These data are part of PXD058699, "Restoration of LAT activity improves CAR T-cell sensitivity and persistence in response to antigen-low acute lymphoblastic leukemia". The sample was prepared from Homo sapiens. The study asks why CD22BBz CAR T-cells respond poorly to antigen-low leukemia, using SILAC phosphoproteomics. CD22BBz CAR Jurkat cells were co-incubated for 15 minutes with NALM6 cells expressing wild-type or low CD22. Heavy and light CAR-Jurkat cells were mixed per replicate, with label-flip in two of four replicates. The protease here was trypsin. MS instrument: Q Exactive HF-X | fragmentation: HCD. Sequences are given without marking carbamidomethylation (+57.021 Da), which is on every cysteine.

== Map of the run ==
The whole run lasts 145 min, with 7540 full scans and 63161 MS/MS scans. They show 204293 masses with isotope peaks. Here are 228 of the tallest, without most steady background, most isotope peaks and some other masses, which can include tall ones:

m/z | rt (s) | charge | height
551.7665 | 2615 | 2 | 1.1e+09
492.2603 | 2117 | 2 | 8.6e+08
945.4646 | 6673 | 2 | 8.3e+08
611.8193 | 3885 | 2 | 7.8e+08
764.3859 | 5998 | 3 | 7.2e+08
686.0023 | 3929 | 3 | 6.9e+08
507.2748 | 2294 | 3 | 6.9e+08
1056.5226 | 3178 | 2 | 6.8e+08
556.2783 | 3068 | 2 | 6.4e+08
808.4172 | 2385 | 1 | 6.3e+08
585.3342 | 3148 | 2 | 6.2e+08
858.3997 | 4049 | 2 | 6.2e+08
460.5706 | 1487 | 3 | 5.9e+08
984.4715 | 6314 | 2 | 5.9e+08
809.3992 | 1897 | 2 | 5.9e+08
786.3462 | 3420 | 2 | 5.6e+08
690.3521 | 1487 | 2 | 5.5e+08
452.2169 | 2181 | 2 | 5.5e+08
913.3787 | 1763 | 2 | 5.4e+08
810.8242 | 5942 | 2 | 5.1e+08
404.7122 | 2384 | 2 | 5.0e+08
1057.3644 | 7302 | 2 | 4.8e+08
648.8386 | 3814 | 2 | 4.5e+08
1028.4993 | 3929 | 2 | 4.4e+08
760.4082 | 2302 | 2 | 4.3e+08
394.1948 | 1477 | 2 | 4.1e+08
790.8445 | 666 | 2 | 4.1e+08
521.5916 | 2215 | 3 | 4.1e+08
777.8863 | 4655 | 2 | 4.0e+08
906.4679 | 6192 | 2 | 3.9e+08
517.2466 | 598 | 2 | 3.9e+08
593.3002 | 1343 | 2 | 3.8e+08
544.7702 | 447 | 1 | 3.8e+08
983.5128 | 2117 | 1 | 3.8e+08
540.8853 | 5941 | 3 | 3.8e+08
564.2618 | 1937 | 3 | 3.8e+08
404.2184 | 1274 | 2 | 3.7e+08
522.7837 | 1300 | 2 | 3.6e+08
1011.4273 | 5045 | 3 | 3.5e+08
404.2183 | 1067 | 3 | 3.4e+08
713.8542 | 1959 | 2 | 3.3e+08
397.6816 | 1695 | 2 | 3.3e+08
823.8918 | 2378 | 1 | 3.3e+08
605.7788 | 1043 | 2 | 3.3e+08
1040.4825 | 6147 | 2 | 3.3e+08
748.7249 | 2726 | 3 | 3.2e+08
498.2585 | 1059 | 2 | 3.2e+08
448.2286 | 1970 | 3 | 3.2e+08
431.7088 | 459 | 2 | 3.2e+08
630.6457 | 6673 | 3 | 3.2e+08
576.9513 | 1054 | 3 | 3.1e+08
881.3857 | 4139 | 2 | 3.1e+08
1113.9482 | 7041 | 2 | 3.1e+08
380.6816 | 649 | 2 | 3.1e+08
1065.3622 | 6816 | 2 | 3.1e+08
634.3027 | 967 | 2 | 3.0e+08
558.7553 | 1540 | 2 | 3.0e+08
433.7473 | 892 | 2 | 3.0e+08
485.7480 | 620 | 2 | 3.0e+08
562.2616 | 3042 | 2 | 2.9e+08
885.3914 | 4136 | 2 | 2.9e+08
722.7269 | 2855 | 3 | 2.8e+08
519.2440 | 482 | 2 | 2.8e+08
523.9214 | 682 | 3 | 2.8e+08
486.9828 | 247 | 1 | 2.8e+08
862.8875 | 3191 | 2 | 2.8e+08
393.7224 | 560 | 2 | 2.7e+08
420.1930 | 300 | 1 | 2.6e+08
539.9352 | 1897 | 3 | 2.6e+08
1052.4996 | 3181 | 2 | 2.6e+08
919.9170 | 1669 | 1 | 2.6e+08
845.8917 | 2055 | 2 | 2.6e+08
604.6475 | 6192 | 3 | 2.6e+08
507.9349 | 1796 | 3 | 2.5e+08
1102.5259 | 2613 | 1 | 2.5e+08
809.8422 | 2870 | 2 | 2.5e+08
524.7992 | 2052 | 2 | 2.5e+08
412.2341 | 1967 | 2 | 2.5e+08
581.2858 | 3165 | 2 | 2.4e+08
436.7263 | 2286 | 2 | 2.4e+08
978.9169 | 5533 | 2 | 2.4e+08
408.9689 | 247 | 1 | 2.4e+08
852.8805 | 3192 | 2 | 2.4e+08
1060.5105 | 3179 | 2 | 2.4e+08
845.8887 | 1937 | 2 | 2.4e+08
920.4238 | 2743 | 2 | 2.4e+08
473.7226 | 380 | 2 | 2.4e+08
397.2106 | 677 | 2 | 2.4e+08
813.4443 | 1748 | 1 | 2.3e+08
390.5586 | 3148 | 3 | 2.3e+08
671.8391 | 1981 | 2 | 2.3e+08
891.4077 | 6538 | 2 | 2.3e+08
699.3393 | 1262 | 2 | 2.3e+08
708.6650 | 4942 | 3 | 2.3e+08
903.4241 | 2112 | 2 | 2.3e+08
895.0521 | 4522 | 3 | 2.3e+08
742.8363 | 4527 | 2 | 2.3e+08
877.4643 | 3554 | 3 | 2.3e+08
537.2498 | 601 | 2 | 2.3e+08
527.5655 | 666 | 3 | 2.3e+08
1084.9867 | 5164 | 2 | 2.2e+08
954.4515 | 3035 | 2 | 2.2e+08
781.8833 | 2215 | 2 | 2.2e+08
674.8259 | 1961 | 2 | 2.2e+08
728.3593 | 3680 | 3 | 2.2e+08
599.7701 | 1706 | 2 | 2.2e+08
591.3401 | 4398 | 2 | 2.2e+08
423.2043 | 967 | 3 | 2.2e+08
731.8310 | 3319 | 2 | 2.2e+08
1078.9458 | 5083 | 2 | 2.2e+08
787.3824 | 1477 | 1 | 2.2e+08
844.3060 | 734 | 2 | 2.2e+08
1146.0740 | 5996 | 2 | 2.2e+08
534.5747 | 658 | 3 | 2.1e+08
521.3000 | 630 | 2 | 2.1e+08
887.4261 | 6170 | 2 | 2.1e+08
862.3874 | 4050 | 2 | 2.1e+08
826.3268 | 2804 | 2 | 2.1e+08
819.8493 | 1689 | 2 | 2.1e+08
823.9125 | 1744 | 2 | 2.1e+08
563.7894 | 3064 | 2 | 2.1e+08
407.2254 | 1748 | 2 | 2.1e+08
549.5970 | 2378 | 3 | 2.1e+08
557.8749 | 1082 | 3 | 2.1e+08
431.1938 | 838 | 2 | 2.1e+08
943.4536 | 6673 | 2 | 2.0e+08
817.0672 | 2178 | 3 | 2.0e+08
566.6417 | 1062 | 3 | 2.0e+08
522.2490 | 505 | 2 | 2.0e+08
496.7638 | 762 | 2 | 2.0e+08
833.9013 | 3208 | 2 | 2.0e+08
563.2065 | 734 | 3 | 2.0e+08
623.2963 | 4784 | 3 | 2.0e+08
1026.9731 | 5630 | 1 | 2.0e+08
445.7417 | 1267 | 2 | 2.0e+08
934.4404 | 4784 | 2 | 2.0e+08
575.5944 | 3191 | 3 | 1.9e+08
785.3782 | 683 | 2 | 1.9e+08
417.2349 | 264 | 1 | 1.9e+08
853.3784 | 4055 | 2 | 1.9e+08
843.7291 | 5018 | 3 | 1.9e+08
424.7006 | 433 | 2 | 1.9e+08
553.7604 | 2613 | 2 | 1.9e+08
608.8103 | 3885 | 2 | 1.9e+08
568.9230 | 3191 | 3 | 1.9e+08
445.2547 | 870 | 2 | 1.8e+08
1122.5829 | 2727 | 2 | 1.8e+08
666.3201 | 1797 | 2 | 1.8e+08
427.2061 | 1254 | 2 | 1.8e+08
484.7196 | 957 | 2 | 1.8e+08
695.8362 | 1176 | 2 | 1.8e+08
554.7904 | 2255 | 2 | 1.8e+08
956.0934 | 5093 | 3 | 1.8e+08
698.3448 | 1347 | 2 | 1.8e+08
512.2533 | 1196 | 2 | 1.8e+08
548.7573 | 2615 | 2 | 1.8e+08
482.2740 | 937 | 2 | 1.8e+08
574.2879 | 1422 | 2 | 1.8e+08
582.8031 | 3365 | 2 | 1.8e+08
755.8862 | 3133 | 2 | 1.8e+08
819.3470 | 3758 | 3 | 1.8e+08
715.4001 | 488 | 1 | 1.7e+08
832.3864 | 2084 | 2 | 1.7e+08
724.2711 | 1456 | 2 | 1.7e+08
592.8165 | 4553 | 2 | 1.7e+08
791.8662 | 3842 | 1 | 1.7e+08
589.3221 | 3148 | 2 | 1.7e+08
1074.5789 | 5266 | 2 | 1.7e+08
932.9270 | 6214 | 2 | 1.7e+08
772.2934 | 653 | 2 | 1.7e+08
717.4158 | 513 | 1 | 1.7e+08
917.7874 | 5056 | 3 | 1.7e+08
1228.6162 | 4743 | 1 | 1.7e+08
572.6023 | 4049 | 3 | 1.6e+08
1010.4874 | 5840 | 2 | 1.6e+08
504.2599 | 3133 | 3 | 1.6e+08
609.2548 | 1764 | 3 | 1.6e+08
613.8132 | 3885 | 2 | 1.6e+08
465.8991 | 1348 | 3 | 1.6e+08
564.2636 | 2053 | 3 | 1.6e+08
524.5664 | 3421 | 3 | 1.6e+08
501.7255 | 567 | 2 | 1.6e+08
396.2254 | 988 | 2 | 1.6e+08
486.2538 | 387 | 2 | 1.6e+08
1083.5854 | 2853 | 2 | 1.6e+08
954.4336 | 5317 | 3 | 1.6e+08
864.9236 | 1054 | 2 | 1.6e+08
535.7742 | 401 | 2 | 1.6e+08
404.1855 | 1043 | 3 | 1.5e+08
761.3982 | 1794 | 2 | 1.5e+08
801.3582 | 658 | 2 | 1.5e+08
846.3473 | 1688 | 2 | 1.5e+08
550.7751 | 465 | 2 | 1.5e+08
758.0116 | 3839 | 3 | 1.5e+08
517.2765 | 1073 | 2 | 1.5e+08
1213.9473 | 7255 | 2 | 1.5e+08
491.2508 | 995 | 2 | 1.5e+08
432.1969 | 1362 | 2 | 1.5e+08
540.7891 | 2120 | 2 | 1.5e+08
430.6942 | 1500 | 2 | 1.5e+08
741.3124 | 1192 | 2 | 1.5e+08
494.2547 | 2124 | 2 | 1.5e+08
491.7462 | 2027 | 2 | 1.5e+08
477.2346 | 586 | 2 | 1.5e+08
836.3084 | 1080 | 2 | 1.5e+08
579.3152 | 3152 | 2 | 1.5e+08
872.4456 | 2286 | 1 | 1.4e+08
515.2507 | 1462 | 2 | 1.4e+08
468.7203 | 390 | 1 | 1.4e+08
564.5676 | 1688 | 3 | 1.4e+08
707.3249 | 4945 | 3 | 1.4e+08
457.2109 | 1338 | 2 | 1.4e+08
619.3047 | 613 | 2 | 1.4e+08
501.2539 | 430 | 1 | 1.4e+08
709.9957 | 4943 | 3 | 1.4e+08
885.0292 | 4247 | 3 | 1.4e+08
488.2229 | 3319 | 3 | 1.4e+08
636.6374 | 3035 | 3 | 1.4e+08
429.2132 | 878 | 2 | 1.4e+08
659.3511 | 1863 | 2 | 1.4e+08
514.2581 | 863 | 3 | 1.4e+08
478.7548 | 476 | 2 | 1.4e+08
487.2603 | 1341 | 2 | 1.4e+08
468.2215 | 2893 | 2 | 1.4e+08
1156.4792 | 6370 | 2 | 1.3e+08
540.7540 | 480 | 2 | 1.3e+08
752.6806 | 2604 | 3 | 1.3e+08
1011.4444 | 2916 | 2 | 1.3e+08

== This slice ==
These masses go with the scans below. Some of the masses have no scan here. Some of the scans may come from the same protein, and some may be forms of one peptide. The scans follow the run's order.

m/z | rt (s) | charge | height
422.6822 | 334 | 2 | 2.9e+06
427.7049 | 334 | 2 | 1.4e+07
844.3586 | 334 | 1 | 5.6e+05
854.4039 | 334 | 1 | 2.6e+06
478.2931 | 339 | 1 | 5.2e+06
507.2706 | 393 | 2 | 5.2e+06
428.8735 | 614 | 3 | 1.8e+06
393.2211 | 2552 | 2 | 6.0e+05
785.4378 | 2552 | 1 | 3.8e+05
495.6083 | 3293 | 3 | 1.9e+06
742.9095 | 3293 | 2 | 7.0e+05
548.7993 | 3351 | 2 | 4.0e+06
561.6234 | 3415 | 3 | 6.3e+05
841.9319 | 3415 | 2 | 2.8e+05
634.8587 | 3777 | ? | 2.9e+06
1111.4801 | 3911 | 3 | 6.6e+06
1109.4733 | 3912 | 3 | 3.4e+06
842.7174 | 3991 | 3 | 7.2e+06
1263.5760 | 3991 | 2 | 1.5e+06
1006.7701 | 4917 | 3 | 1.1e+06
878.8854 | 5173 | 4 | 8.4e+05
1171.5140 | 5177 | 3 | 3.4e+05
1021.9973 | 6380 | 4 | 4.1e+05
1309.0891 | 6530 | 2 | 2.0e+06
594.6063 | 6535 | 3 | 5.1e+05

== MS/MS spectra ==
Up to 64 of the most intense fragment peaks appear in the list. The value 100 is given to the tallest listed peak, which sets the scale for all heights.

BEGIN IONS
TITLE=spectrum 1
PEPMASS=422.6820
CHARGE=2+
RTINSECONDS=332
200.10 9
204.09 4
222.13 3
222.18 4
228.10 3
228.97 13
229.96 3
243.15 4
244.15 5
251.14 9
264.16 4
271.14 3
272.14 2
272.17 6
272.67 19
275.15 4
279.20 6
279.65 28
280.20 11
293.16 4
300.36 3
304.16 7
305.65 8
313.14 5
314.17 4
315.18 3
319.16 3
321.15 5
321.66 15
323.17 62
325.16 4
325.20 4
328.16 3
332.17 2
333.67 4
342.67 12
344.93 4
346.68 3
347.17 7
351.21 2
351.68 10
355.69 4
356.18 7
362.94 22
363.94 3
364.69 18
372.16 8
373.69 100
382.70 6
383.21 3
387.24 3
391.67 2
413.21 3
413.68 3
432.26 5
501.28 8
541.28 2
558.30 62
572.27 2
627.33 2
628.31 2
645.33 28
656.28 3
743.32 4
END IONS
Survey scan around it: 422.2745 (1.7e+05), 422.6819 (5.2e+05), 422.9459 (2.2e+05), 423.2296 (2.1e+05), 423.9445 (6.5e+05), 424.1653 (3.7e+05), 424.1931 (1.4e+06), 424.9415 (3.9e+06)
Candidates:
#1 TSGS(ph)KER (near certain)
Protein: Scaffold attachment factor B1 (SAFB, Q15424)
Annotation: b3-H2O 228.10, y4-H3PO4²⁺ 251.14, y5-H3PO4²⁺ 279.65, y2 304.16, y6-H3PO4²⁺ 323.17, y6²⁺ 372.16, prec-H3PO4²⁺ 373.69, prec-H2O²⁺ 413.68, y3 432.26, y4-H3PO4 501.28, y5-H3PO4 558.30, b6-H3PO4 572.27, y6-H3PO4 645.33, y5 656.28, y6 743.32

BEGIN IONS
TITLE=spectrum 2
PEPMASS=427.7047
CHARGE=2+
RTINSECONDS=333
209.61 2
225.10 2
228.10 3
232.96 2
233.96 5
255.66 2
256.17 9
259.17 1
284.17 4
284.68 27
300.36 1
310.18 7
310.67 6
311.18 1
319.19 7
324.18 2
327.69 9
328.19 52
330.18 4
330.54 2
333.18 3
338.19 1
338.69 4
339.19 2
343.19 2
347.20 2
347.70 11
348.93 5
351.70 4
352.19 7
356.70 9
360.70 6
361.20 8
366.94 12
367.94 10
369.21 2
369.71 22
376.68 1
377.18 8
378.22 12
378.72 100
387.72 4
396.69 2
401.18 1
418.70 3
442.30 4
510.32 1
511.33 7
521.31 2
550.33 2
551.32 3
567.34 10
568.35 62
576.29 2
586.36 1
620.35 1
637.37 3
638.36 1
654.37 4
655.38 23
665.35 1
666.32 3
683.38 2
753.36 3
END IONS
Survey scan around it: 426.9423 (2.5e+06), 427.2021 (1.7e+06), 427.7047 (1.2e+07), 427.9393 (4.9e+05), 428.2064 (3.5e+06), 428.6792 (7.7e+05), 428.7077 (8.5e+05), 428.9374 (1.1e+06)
Compared with scan 1, the neutral mass is about 10.05 Da heavier. Moved by the same mass, divided by the ion's charge: that scan's y3 to 442.30, y5 to 666.32, y6 to 753.36, y6²⁺ to 377.18.
Candidates:
#1 TSGS(ph)K(+4)ER(+6) (near certain)
Protein: Scaffold attachment factor B1 (SAFB, Q15424)
Annotation: b3-H2O 228.10, y4-H3PO4²⁺ 256.17, y5-H3PO4²⁺ 284.68, y2 310.18, y6-H3PO4²⁺ 328.19, y6²⁺ 377.18, prec-H3PO4²⁺ 378.72, prec-H2O²⁺ 418.70, y3 442.30, y4-H3PO4 511.33, y5-H3PO4 568.35, b6-H3PO4 576.29, y6-H3PO4 655.38, y5 666.32, y6 753.36

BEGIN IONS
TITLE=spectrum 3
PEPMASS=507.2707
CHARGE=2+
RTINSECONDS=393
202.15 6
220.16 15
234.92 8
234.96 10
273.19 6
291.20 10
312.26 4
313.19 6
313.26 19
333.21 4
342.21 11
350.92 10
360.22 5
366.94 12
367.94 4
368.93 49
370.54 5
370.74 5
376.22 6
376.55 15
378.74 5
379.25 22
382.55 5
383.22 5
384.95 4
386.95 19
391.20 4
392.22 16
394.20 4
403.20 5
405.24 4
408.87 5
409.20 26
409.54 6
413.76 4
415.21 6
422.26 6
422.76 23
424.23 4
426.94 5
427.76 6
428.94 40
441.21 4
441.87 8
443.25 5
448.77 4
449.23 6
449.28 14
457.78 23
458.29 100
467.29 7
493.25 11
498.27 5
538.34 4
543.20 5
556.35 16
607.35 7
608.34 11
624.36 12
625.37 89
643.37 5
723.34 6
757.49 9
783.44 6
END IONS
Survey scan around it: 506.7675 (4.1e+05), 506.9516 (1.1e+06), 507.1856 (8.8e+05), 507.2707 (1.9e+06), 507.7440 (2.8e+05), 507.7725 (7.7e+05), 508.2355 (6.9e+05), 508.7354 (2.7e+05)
Candidates:
#1 ASK(+4)S(ph)QDR(+6)K(+4) (near certain)
Protein: Scaffold attachment factor B1 (SAFB, Q15424)
Annotation: int(SK(+4)-H2O) 202.15, int(SK(+4)) 220.16, b3-H2O 273.19, b3 291.20, y5-H3PO4²⁺ 313.19, y2 313.26, b4-H3PO4 360.22, y6-H3PO4²⁺ 379.25, b7-H3PO4²⁺ 383.22, y7-H3PO4²⁺ 422.76, prec-H3PO4²⁺ 458.29, prec-H2O²⁺ 498.27, y4-H2O 538.34, y4 556.35, y5-H3PO4 625.37, y5 723.34, y6-H3PO4 757.49

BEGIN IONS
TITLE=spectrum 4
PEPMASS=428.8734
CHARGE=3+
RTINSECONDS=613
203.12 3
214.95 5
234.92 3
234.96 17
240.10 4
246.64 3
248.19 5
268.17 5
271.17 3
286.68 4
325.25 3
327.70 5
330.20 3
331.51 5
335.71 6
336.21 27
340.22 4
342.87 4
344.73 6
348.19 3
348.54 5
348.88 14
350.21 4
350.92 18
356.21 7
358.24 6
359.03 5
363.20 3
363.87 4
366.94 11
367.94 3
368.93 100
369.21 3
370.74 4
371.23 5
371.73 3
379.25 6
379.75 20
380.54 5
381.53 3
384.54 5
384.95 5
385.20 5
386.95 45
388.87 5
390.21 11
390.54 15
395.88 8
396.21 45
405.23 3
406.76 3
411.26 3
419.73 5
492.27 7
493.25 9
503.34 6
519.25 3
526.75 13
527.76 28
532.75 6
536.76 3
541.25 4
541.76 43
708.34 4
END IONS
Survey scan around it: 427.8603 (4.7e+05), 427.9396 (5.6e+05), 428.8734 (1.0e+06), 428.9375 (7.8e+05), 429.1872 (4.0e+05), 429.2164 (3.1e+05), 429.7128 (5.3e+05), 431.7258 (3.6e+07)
Candidates:
#1 K(+4)S(ph)R(+6)DSESHSR(+6) (likely)
Protein: Scaffold attachment factor B1 (SAFB, Q15424), if the peptide is right
Annotation: y3²⁺ 203.12, y4²⁺ 246.64, y2 268.17, b6-H3PO4²⁺ 348.19, prec-H3PO4³⁺ 396.21, y3 405.23, y4 492.27, y8²⁺ 493.25, y9-H3PO4²⁺ 527.76, y6 708.34

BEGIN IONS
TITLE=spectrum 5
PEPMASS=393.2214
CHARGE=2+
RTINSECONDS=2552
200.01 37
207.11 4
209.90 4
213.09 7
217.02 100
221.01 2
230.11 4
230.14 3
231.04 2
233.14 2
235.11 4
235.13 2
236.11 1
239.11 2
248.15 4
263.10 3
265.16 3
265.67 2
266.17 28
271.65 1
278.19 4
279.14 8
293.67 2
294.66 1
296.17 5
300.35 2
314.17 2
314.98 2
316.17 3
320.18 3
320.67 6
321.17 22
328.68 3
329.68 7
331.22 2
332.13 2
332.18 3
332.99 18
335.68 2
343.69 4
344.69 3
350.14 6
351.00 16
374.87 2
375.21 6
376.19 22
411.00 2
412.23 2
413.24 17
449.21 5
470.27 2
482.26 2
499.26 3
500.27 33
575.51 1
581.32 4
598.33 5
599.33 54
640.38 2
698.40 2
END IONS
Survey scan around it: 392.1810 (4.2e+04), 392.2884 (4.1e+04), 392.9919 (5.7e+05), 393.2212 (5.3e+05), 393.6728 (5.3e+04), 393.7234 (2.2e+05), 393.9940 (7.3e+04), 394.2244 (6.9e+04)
Candidates:
#1 SVVSFDK(+4) (near certain)
Protein: Scaffold attachment factor B1 (SAFB, Q15424)
Annotation: y2-H2O 248.15, y2 266.17, int(SFD) 350.14, y3 413.24, int(VSFD) 449.21, y4-H2O 482.26, y4 500.27, y5-H2O 581.32, y5 599.33, y6 698.40

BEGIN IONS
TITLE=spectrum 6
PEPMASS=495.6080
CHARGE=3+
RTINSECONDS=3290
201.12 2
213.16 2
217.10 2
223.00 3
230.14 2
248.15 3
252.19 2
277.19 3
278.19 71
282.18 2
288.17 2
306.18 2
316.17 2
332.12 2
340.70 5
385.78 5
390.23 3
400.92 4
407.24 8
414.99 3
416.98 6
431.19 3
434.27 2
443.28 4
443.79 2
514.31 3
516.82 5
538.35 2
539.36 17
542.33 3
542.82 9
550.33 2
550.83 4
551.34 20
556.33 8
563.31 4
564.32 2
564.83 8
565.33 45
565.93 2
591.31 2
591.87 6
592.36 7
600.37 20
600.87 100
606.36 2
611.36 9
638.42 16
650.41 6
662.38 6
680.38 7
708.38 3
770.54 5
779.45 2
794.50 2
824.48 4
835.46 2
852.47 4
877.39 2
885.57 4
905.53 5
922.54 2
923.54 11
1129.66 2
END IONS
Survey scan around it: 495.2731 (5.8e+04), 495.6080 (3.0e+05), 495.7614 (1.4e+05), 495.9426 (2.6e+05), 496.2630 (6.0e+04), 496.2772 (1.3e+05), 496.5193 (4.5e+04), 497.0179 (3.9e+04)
Candidates:
#1 SVVS(ph)FDK(+4)VK(+4)EPR(+6) (near certain)
Protein: Scaffold attachment factor B1 (SAFB, Q15424)
Annotation: int(DK(+4)) 248.15, y2 278.19, y6²⁺ 385.78, y3 407.24, y7²⁺ 443.28, y8²⁺ 516.82, y4 539.36, y9-H3PO4²⁺ 551.34, y9-H2O²⁺ 591.31, y10-H3PO4²⁺ 600.87, y5 638.42, y11-H3PO4²⁺ 650.41, y6 770.54, y7 885.57

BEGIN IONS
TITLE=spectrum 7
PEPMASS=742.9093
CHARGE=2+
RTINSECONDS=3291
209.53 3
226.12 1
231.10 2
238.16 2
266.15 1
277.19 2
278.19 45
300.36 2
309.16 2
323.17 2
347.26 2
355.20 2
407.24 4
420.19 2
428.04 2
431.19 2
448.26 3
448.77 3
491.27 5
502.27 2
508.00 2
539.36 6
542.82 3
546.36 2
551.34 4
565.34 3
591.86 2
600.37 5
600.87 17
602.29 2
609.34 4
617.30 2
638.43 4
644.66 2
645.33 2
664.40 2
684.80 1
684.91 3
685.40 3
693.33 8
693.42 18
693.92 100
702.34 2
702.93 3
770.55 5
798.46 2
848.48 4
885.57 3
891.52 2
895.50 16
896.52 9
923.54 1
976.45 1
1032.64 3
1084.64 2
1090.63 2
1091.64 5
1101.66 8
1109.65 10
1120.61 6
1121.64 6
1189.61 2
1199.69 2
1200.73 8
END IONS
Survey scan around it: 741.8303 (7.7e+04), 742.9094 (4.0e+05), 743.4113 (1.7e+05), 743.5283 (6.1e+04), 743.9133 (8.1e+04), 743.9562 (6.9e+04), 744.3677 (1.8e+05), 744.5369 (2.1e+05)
The same neutral mass as scan 6, in a different charge state and at about the same time. Shared peaks include scan 6's y2, y3, y4, y5, y6 and y7.
Candidates:
#1 SVVS(ph)FDK(+4)VK(+4)EPR(+6) (near certain)
Protein: Scaffold attachment factor B1 (SAFB, Q15424)
Annotation: y2 278.19, b4-H3PO4 355.20, y3 407.24, b5-H3PO4 502.27, y4 539.36, y9-H3PO4²⁺ 551.34, y10-H3PO4²⁺ 600.87, b6-H3PO4 617.30, y5 638.43, prec-H3PO4²⁺ 693.92, y6 770.55, b8-H3PO4 848.48, y7 885.57, y8 1032.64, y9-H3PO4 1101.66, b10-H3PO4 1109.65, b10-H2O 1189.61, y10-H3PO4 1200.73

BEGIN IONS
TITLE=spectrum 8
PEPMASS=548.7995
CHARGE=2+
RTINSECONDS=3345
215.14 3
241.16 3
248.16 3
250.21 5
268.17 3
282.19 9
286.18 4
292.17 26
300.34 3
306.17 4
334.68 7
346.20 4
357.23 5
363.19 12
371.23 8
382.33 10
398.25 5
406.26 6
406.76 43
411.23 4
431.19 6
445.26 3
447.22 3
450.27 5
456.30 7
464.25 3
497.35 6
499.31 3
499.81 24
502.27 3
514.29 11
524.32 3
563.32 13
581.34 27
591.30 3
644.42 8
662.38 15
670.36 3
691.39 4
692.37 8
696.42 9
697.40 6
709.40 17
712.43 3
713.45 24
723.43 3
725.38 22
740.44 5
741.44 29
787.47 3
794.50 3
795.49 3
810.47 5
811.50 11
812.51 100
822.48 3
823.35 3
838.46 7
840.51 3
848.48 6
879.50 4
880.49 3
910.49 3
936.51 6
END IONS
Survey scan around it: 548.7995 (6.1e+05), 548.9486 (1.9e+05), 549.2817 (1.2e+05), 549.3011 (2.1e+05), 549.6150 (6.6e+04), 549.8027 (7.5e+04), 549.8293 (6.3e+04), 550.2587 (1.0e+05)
Compared with scan 6, this peptide measures about 388.22 Da lighter. Moved by the same mass: scan 6's y5 to 250.21 (y2 here), y6 to 382.33 (y3 here), y7 to 497.35 (y4 here).
Candidates:
#1 SVVS(ph)FDK(+4)VK(+4) (near certain)
Protein: Scaffold attachment factor B1 (SAFB, Q15424)
Annotation: int(DK(+4)) 248.16, y2 250.21, b3-H2O 268.17, b3 286.18, y6-H3PO4²⁺ 357.23, y3 382.33, y7-H3PO4²⁺ 406.76, y8-H3PO4²⁺ 456.30, y4 497.35, prec-H3PO4²⁺ 499.81, b5-H3PO4 502.27, y5 644.42, y6-H3PO4 713.45, y7-H3PO4 812.51, b8-H3PO4 848.48, y7 910.49

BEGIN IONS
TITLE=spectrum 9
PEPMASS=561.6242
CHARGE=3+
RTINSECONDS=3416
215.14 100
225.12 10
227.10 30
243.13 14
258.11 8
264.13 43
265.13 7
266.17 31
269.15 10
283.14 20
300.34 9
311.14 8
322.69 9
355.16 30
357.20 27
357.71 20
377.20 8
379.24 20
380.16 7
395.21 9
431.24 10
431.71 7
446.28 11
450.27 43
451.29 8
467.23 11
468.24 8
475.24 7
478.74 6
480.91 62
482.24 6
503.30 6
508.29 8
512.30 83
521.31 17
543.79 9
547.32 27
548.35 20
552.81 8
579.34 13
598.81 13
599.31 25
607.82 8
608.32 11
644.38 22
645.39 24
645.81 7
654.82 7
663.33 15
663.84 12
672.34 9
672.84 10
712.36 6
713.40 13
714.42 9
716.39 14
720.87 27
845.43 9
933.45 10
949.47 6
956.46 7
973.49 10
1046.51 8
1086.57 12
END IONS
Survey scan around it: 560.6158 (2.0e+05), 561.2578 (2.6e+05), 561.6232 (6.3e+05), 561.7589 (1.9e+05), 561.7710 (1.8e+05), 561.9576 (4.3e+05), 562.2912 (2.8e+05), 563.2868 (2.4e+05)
Candidates:
#1 ELPEQLQEHAIEDK(+4) (near certain)
Protein: Scaffold attachment factor B1 (SAFB, Q15424)
Annotation: a2 215.14, b2-H2O 225.12, b2 243.13, y2 266.17, int(PEQ) 355.16, y3-H2O 377.20, y3 395.21, int(LPEQ) 468.24, y8-NH3²⁺ 478.74, y12³⁺ 480.91, y4 508.29, y9²⁺ 543.79, y5 579.34, y10-H2O²⁺ 598.81, y10-NH3²⁺ 599.31, y10²⁺ 607.82, y10²⁺+i 608.32, y11-H2O²⁺ 663.33, y11²⁺ 672.34, y11²⁺+i 672.84, y12-NH3²⁺ 712.36, y6 716.39, y12²⁺ 720.87, y7 845.43, b8-H2O 949.47, y8-NH3 956.46, y8 973.49, y9 1086.57

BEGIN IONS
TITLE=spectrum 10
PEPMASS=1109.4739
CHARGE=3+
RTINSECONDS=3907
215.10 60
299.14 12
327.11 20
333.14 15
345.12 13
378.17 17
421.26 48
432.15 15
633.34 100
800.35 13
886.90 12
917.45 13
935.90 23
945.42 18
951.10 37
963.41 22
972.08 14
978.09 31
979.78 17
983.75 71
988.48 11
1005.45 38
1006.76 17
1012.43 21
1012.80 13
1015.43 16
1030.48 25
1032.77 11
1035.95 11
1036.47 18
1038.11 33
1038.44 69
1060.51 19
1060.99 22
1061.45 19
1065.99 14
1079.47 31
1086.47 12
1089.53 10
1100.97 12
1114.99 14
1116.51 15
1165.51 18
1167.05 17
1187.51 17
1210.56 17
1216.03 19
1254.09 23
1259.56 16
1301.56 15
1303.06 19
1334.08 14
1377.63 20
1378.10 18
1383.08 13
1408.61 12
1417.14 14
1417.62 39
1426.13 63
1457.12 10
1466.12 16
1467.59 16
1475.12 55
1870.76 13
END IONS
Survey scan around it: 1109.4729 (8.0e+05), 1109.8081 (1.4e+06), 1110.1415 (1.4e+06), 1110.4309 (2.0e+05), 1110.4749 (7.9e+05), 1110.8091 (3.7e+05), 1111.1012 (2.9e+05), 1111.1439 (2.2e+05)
Candidates:
#1 DVYPSCSSTTASTVGNSSSHNTASQS(ph)PDFVR (very likely)
Protein: F-box only protein 38 (FBXO38, Q6PIJ6)
Annotation: b2 215.10, int(PSC-H2O) 327.11, int(PSC) 345.12, b3 378.17, y3 421.26, int(PSCS) 432.15, y5 633.34, y6 800.35, y17-H3PO4²⁺ 886.90, y8-H3PO4 917.45, y17²⁺ 935.90, y28³⁺ 983.75, y9-H3PO4 988.48, y8 1015.43, y20-H3PO4²⁺ 1030.48, y19²⁺ 1035.95, y29³⁺ 1038.11, y29³⁺+i 1038.44, b21-H2O²⁺ 1061.45, y21-H3PO4²⁺ 1065.99, y20²⁺ 1079.47, y9 1086.47, y10-H3PO4 1089.53, y21²⁺ 1114.99, y22-H3PO4²⁺ 1116.51, y22²⁺ 1165.51, y23-H3PO4²⁺ 1167.05, y10 1187.51, y24-H3PO4²⁺ 1210.56, y23²⁺ 1216.03, y25-H3PO4²⁺ 1254.09, y24²⁺ 1259.56, y11 1301.56, y25²⁺ 1303.06, y26-H3PO4²⁺ 1334.08, y27-H3PO4²⁺ 1377.63, y26²⁺ 1383.08, y28-H3PO4²⁺ 1426.13, y28-H2O²⁺ 1466.12, y28²⁺ 1475.12, y17 1870.76

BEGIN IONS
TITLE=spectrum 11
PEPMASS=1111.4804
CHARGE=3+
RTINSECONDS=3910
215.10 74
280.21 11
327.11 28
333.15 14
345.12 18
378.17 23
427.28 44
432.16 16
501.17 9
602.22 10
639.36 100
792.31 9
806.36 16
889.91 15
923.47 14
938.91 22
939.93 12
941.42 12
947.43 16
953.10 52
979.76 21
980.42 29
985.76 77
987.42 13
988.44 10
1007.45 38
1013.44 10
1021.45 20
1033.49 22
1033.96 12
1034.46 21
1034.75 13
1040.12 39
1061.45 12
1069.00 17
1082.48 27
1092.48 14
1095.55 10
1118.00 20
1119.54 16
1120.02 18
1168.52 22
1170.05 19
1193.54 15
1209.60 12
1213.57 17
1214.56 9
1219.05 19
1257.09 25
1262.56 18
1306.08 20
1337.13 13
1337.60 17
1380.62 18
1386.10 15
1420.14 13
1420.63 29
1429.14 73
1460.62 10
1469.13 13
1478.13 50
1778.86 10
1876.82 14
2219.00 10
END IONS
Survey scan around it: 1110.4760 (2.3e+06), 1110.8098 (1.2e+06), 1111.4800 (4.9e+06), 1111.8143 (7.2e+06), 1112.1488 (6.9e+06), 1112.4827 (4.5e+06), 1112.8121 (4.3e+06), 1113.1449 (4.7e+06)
Compared with scan 10, this peptide measures about 6.02 Da heavier. The peaks in common include that scan's b2 and b3. Shifted by that mass: that scan's y3 to 427.28, y5 to 639.36, y6 to 806.36, y8 to 1021.45, y9 to 1092.48.
Candidates:
#1 DVYPSCSSTTASTVGNSSSHNTASQS(ph)PDFVR(+6) (near certain)
Protein: F-box only protein 38 (FBXO38, Q6PIJ6)
Annotation: b2 215.10, y2 280.21, int(PSC-H2O) 327.11, int(PSC) 345.12, b3 378.17, y3 427.28, int(PSCS) 432.16, y5 639.36, y6 806.36, y17-H3PO4²⁺ 889.91, y8-H3PO4 923.47, y17²⁺ 938.91, y28³⁺ 985.76, y18²⁺ 988.44, b20²⁺ 1013.44, y8 1021.45, y20-H3PO4²⁺ 1033.49, y29³⁺ 1040.12, b21-H2O²⁺ 1061.45, y21-H3PO4²⁺ 1069.00, y20²⁺ 1082.48, y9 1092.48, y10-H3PO4 1095.55, y21²⁺ 1118.00, y22-H3PO4²⁺ 1119.54, y22²⁺ 1168.52, y23-H3PO4²⁺ 1170.05, y10 1193.54, y11-H3PO4 1209.60, y24-H3PO4²⁺ 1213.57, y23²⁺ 1219.05, y25-H3PO4²⁺ 1257.09, y24²⁺ 1262.56, y25²⁺ 1306.08, y27-H3PO4²⁺ 1380.62, y26²⁺ 1386.10, y28-H3PO4²⁺ 1429.14, y28-H2O²⁺ 1469.13, y28²⁺ 1478.13, y17 1876.82

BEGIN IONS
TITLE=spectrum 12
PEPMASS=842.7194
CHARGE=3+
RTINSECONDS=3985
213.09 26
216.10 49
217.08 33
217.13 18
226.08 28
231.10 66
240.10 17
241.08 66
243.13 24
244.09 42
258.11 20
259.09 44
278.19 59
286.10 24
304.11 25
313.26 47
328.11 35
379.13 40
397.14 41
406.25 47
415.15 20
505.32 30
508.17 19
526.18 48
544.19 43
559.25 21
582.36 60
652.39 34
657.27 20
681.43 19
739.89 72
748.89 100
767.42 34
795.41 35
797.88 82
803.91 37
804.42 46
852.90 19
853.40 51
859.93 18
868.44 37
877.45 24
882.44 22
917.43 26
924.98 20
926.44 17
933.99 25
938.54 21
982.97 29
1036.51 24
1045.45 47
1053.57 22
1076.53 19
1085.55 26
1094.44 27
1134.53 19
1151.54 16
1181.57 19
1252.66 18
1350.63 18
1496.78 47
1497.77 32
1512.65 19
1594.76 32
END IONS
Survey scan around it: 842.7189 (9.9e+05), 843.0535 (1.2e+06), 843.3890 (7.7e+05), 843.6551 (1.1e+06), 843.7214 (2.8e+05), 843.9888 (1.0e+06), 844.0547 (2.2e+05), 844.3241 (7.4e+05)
Candidates:
#1 EESSELEQPFAQDTSS(ph)VGPDR(+6)K(+4) (toss-up)
#2 EESSELEQPFAQDTS(ph)SVGPDR(+6)K(+4) (long shot)
#3 EESSELEQPFAQDT(ph)SSVGPDR(+6)K(+4) (long shot)
Protein: Scaffold attachment factor B1 (SAFB, Q15424) (or a close relative)
Annotation under the best match: int(PD) 213.09, int(QD-CO) 216.10, int(ES) 217.08, a2 231.10, int(EQ-H2O) 240.10, b2-H2O 241.08, int(EL) 243.13, int(QD) 244.09, int(EQ) 258.11, b2 259.09, int(ESS-H2O) 286.10, int(ESS) 304.11, y2 313.26, b3-H2O 328.11, b4-H2O 415.15, b5-H2O 544.19, int(PFAQD) 559.25, y5 582.36, b6-H2O 657.27, y6 681.43, y14-H3PO4²⁺ 748.89, y14²⁺ 797.88, y15-H2O²⁺ 852.90, y15-NH3²⁺ 853.40, y16-H3PO4²⁺ 877.45, y16-H2O²⁺ 917.43, y16²⁺ 926.44, y17-H3PO4²⁺ 933.99, y9-H3PO4 938.54, y17²⁺ 982.97, y9 1036.51, y10-H3PO4 1053.57, y20-H3PO4²⁺ 1085.55, y20²⁺ 1134.53, y10 1151.54, y12-H3PO4 1252.66, y12 1350.63, y14-H3PO4 1496.78, y14 1594.76

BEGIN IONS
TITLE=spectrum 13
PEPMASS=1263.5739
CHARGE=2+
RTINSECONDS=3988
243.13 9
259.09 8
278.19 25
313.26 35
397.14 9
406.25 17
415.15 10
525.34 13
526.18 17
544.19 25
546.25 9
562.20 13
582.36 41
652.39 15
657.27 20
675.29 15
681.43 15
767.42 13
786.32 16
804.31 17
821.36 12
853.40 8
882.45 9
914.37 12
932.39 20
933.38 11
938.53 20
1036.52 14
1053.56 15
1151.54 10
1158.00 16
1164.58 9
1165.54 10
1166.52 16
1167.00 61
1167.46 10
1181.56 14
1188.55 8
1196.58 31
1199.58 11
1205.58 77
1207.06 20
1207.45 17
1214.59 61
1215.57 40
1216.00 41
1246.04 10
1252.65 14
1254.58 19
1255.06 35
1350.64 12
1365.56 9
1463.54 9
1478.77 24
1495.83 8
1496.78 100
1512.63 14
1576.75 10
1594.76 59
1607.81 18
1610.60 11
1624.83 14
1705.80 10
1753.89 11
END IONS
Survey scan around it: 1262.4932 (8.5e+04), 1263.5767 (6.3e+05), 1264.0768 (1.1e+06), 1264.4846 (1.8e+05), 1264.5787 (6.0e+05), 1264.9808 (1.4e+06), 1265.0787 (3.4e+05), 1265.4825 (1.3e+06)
Candidates:
#1 EESSELEQPFAQDTSS(ph)VGPDR(+6)K(+4) (toss-up)
#2 EESSELEQPFAQDTS(ph)SVGPDR(+6)K(+4) (long shot)
#3 EESSELEQPFAQDT(ph)SSVGPDR(+6)K(+4) (long shot)
Protein: Scaffold attachment factor B1 (SAFB, Q15424) (or a close relative)
Annotation under the best match: int(EL) 243.13, b2 259.09, y2 313.26, b4-H2O 415.15, y4 525.34, b5-H2O 544.19, b5 562.20, y5 582.36, b6-H2O 657.27, b6 675.29, y6 681.43, b7-H2O 786.32, y15-NH3²⁺ 853.40, b8-H2O 914.37, b8 932.39, y9-H3PO4 938.53, y9 1036.52, y10-H3PO4 1053.56, y10 1151.54, prec-H3PO4²⁺ 1214.59, y12-H3PO4 1252.65, prec-H2O²⁺ 1254.58, prec-NH3²⁺ 1255.06, y12 1350.64, y14-H3PO4 1496.78, y14-H2O 1576.75, y14 1594.76, y15-H3PO4 1624.83, y15-NH3 1705.80, y16-H3PO4 1753.89

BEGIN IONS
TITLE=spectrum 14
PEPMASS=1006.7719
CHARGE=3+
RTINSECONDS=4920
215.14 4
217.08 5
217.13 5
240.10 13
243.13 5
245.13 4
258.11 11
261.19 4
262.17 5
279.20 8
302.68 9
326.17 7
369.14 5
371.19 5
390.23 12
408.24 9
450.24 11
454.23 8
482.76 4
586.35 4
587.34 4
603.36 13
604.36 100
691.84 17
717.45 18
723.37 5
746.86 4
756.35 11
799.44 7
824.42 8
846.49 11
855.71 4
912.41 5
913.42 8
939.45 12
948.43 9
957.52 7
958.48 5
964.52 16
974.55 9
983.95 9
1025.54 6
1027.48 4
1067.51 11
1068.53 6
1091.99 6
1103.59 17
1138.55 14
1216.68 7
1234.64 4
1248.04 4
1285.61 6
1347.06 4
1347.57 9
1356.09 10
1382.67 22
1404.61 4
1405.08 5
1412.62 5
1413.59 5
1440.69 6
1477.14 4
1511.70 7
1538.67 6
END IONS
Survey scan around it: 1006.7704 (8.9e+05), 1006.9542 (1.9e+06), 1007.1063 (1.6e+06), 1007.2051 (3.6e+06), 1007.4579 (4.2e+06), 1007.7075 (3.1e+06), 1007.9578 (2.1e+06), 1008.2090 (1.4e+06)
Candidates:
#1 SEPVK(+4)EES(ph)S(ph)ELEQPFAQDTSSVGPDR(+6) (toss-up)
#2 S(ph)EPVK(+4)EESS(ph)ELEQPFAQDTSSVGPDR(+6) (long shot)
#3 S(ph)EPVK(+4)EES(ph)SELEQPFAQDTSSVGPDR(+6) (long shot)
Protein: Scaffold attachment factor B1 (SAFB, Q15424) (or a close relative)
Annotation under the best match: b2 217.08, int(EPV) 326.17, int(LEQ) 371.19, y4 450.24, y13²⁺ 691.84, y7 723.37, y14-H2O²⁺ 746.86, y8 824.42, y9 939.45, y10 1067.51, y11 1138.55, y12 1285.61, y13 1382.67, b13-H3PO4 1538.67

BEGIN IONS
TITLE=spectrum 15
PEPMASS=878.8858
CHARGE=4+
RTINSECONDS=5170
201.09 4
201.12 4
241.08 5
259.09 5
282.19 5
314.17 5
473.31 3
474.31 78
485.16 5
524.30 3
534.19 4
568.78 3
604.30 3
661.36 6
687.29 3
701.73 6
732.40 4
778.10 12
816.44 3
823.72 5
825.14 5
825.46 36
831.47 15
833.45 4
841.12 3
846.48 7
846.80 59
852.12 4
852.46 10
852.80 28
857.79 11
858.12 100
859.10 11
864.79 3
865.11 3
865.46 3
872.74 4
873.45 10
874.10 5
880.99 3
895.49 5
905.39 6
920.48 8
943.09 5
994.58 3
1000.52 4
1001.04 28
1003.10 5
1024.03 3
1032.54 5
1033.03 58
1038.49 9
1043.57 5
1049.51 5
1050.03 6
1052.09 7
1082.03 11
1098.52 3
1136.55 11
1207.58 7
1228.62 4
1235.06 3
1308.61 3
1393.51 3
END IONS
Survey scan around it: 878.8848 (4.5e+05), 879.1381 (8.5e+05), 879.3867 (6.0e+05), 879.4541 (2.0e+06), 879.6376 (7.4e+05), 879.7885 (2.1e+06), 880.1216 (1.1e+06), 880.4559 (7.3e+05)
Candidates:
#1 LAEEEDLFDS(ph)AHPEEGDLDLASESTAHAQSSK(+4) (very likely)
Protein: Scaffold attachment factor B1 (SAFB, Q15424) (or a close relative)
Annotation: b3 314.17, y5 524.30, y11²⁺ 568.78, y12²⁺ 604.30, y6 661.36, b6 687.29, y7 732.40, y8 833.45, y9 920.48, y20²⁺ 1038.49, y10 1049.51, y21-NH3²⁺ 1098.52, y11 1136.55, y12 1207.58

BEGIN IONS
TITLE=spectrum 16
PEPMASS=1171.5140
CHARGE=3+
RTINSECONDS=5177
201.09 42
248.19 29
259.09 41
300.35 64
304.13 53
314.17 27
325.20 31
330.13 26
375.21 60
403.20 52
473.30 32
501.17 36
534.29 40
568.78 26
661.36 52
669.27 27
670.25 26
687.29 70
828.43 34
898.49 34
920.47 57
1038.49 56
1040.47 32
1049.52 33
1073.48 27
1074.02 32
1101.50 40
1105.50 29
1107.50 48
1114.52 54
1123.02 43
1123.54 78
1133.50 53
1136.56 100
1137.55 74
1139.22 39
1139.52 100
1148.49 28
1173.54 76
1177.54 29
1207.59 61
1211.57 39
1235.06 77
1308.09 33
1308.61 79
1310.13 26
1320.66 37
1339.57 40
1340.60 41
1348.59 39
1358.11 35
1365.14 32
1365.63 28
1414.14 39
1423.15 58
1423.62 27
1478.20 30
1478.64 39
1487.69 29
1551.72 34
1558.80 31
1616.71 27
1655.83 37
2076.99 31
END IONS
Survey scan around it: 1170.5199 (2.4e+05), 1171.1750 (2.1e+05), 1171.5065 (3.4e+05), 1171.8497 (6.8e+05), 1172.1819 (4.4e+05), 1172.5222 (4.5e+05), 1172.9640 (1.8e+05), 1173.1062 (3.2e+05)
Same neutral mass as scan 15, at another charge and at about the same time. Shared peaks include scan 15's b6, y6, y9, y10, y11, y11²⁺, y12 and y20²⁺.
Candidates:
#1 LAEEEDLFDS(ph)AHPEEGDLDLASESTAHAQSSK(+4) (very likely)
Protein: Scaffold attachment factor B1 (SAFB, Q15424) (or a close relative)
Annotation: b3 314.17, y3 325.20, int(AEE) 330.13, y11²⁺ 568.78, y6 661.36, b6-H2O 669.27, b6 687.29, y9 920.47, y20²⁺ 1038.49, y10 1049.52, y11 1136.56, y12 1207.59, y25-H3PO4²⁺ 1308.09, y13 1320.66, b12-H3PO4 1339.57, y25-NH3²⁺ 1348.59

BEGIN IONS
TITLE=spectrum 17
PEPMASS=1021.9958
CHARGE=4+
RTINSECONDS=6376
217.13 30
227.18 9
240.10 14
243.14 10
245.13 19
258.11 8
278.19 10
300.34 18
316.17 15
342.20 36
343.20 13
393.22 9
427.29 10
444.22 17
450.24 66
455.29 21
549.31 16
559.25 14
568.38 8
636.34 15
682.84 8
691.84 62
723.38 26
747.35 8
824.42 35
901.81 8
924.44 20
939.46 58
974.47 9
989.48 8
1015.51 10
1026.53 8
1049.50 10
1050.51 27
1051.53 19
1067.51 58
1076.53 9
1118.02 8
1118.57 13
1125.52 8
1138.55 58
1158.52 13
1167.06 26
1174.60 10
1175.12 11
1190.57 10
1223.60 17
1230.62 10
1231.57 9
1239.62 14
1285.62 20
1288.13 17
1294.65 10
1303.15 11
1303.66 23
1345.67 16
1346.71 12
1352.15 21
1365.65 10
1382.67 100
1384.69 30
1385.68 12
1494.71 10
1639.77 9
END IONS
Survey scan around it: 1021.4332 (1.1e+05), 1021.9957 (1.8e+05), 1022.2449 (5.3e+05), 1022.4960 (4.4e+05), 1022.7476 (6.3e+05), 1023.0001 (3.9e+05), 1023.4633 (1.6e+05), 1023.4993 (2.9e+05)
Candidates:
#1 ILDILGETCK(+4)S(ph)EPVK(+4)EESSELEQPFAQDTSSVGPDR(+6) (toss-up)
#2 ILDILGETCK(+4)SEPVK(+4)EES(ph)SELEQPFAQDTSSVGPDR(+6) (long shot)
#3 ILDILGET(ph)CK(+4)SEPVK(+4)EESSELEQPFAQDTSSVGPDR(+6) (long shot)
#4 ILDILGETCK(+4)SEPVK(+4)EESS(ph)ELEQPFAQDTSSVGPDR(+6) (long shot)
Protein: Scaffold attachment factor B1 (SAFB, Q15424) (or a close relative)
Annotation under the best match: int(PF-CO) 217.13, b2 227.18, int(EQ-H2O) 240.10, int(EL) 243.14, int(PF) 245.13, int(EQ) 258.11, int(PFA) 316.17, b3 342.20, y3 393.22, a4 427.29, int(QPFA) 444.22, y4 450.24, b4 455.29, y5 549.31, int(PFAQD) 559.25, b5 568.38, y6 636.34, y13-H2O²⁺ 682.84, y13²⁺ 691.84, y7 723.38, y14-NH3²⁺ 747.35, y8 824.42, y25³⁺ 924.44, y9 939.46, b9 1015.51, b27³⁺ 1049.50, b18-NH3²⁺ 1050.51, y10 1067.51, y11 1138.55, b20²⁺ 1167.06, b21-H3PO4²⁺ 1174.60, b21²⁺ 1223.60, b33³⁺ 1231.57, y12 1285.62, b22²⁺ 1288.13, b23-H3PO4²⁺ 1303.15, b23-H3PO4²⁺+i 1303.66, b23²⁺ 1352.15, y13-NH3 1365.65, y13 1382.67, b14 1639.77

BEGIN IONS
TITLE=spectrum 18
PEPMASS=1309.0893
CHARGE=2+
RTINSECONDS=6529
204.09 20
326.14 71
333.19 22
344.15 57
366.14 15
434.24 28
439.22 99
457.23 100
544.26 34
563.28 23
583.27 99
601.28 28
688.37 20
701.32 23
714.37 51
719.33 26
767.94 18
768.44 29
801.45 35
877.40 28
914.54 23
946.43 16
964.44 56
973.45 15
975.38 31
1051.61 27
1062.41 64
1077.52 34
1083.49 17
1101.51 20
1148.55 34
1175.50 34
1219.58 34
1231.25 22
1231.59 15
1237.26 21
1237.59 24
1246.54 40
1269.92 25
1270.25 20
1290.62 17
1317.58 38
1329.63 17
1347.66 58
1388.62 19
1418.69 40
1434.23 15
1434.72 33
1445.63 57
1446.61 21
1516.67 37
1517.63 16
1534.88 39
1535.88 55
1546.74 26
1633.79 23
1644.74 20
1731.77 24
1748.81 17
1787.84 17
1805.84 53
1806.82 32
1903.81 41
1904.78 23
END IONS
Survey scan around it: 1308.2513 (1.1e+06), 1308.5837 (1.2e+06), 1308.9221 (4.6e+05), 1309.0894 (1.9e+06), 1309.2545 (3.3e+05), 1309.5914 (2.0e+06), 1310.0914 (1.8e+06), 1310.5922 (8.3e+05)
Candidates:
#1 (ac)-AETLSGLGDSGAAGAAALSSASS(ph)ETGTR (toss-up)
#2 (ac)-AETLSGLGDSGAAGAAALSSAS(ph)SETGTR (toss-up)
Protein: Scaffold attachment factor B1 (SAFB, Q15424)
Annotation under the best match: b3-H2O 326.14, y3 333.19, b3 344.15, y4 434.24, b4-H2O 439.22, b4 457.23, b5 544.26, y5 563.28, b6-H2O 583.27, b6 601.28, b7 714.37, y7-H3PO4 719.33, y9-H3PO4 877.40, y10-H3PO4 964.44, b10 973.45, y9 975.38, y10 1062.41, y11-H3PO4 1077.52, b12-H2O 1083.49, b12 1101.51, y12-H3PO4 1148.55, y11 1175.50, y13-H3PO4 1219.58, y12 1246.54, y14-H3PO4 1290.62, y13 1317.58, y15-H3PO4 1347.66, y14 1388.62, y16-H3PO4 1418.69, y15 1445.63, y16 1516.67, y18-H3PO4 1546.74, y19-H3PO4 1633.79, y18 1644.74, y19 1731.77, y20-H3PO4 1748.81, y21-H3PO4 1805.84, y21 1903.81

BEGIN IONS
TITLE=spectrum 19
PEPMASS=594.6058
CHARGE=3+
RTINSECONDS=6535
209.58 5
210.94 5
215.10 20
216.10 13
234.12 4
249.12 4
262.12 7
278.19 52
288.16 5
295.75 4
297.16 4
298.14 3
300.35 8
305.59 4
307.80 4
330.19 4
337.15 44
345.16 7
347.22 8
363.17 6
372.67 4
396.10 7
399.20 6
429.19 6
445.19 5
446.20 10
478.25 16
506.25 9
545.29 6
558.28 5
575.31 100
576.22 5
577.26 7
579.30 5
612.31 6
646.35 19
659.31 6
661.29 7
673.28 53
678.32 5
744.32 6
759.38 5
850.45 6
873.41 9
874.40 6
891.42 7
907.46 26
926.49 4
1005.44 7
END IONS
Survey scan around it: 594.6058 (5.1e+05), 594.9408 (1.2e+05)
Candidates: no confident match

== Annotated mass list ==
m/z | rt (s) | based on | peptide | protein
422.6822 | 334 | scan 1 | TSGS(ph)KER | SAFB
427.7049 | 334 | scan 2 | TSGS(ph)K(+4)ER(+6) | SAFB
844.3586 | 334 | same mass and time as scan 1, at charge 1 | TSGS(ph)KER | SAFB
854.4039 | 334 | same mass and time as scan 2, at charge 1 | TSGS(ph)K(+4)ER(+6) | SAFB
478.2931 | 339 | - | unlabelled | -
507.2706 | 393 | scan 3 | ASK(+4)S(ph)QDR(+6)K(+4) | SAFB
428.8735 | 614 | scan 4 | K(+4)S(ph)R(+6)DSESHSR(+6) (uncertain) | SAFB, if the peptide is right
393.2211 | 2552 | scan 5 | SVVSFDK(+4) | SAFB
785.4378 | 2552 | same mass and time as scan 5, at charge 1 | SVVSFDK(+4) | SAFB
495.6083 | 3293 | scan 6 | SVVS(ph)FDK(+4)VK(+4)EPR(+6) | SAFB
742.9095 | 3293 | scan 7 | SVVS(ph)FDK(+4)VK(+4)EPR(+6) | SAFB
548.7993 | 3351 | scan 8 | SVVS(ph)FDK(+4)VK(+4) | SAFB
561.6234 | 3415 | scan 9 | ELPEQLQEHAIEDK(+4) | SAFB
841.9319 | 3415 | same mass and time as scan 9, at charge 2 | ELPEQLQEHAIEDK(+4) | SAFB
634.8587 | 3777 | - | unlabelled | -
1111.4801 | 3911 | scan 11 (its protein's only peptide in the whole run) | DVYPSCSSTTASTVGNSSSHNTASQS(ph)PDFVR(+6) | FBXO38 (rests on one peptide)
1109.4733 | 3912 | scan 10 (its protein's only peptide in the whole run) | DVYPSCSSTTASTVGNSSSHNTASQS(ph)PDFVR | FBXO38 (rests on one peptide)
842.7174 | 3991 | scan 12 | EESSELEQPFAQDTSS(ph)VGPDR(+6)K(+4) (site uncertain) | SAFB (or a close relative)
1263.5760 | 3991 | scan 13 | EESSELEQPFAQDTSS(ph)VGPDR(+6)K(+4) (site uncertain) | SAFB (or a close relative)
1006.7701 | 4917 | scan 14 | SEPVK(+4)EES(ph)S(ph)ELEQPFAQDTSSVGPDR(+6) (site uncertain) | SAFB (or a close relative)
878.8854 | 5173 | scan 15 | LAEEEDLFDS(ph)AHPEEGDLDLASESTAHAQSSK(+4) | SAFB (or a close relative)
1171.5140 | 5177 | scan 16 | LAEEEDLFDS(ph)AHPEEGDLDLASESTAHAQSSK(+4) | SAFB (or a close relative)
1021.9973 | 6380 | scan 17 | ILDILGETCK(+4)S(ph)EPVK(+4)EESSELEQPFAQDTSSVGPDR(+6) (site uncertain) | SAFB (or a close relative)
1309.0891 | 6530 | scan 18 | (ac)-AETLSGLGDSGAAGAAALSSASS(ph)ETGTR (site uncertain) | SAFB
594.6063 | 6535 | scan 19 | unlabelled | -

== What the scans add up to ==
- Scans 1, 2, 3, 5, 6, 7, 8, 9, 12, 13, 14, 15, 16, 17 and 18: 11 peptides of Scaffold attachment factor B1 (SAFB, Q15424). These scans cover residues 2-29, 173-186, 217-285, 579-593 and 601-612 of its 915 residues. 4 of the peptides could also come from a close relative. Scan 4 may belong here too.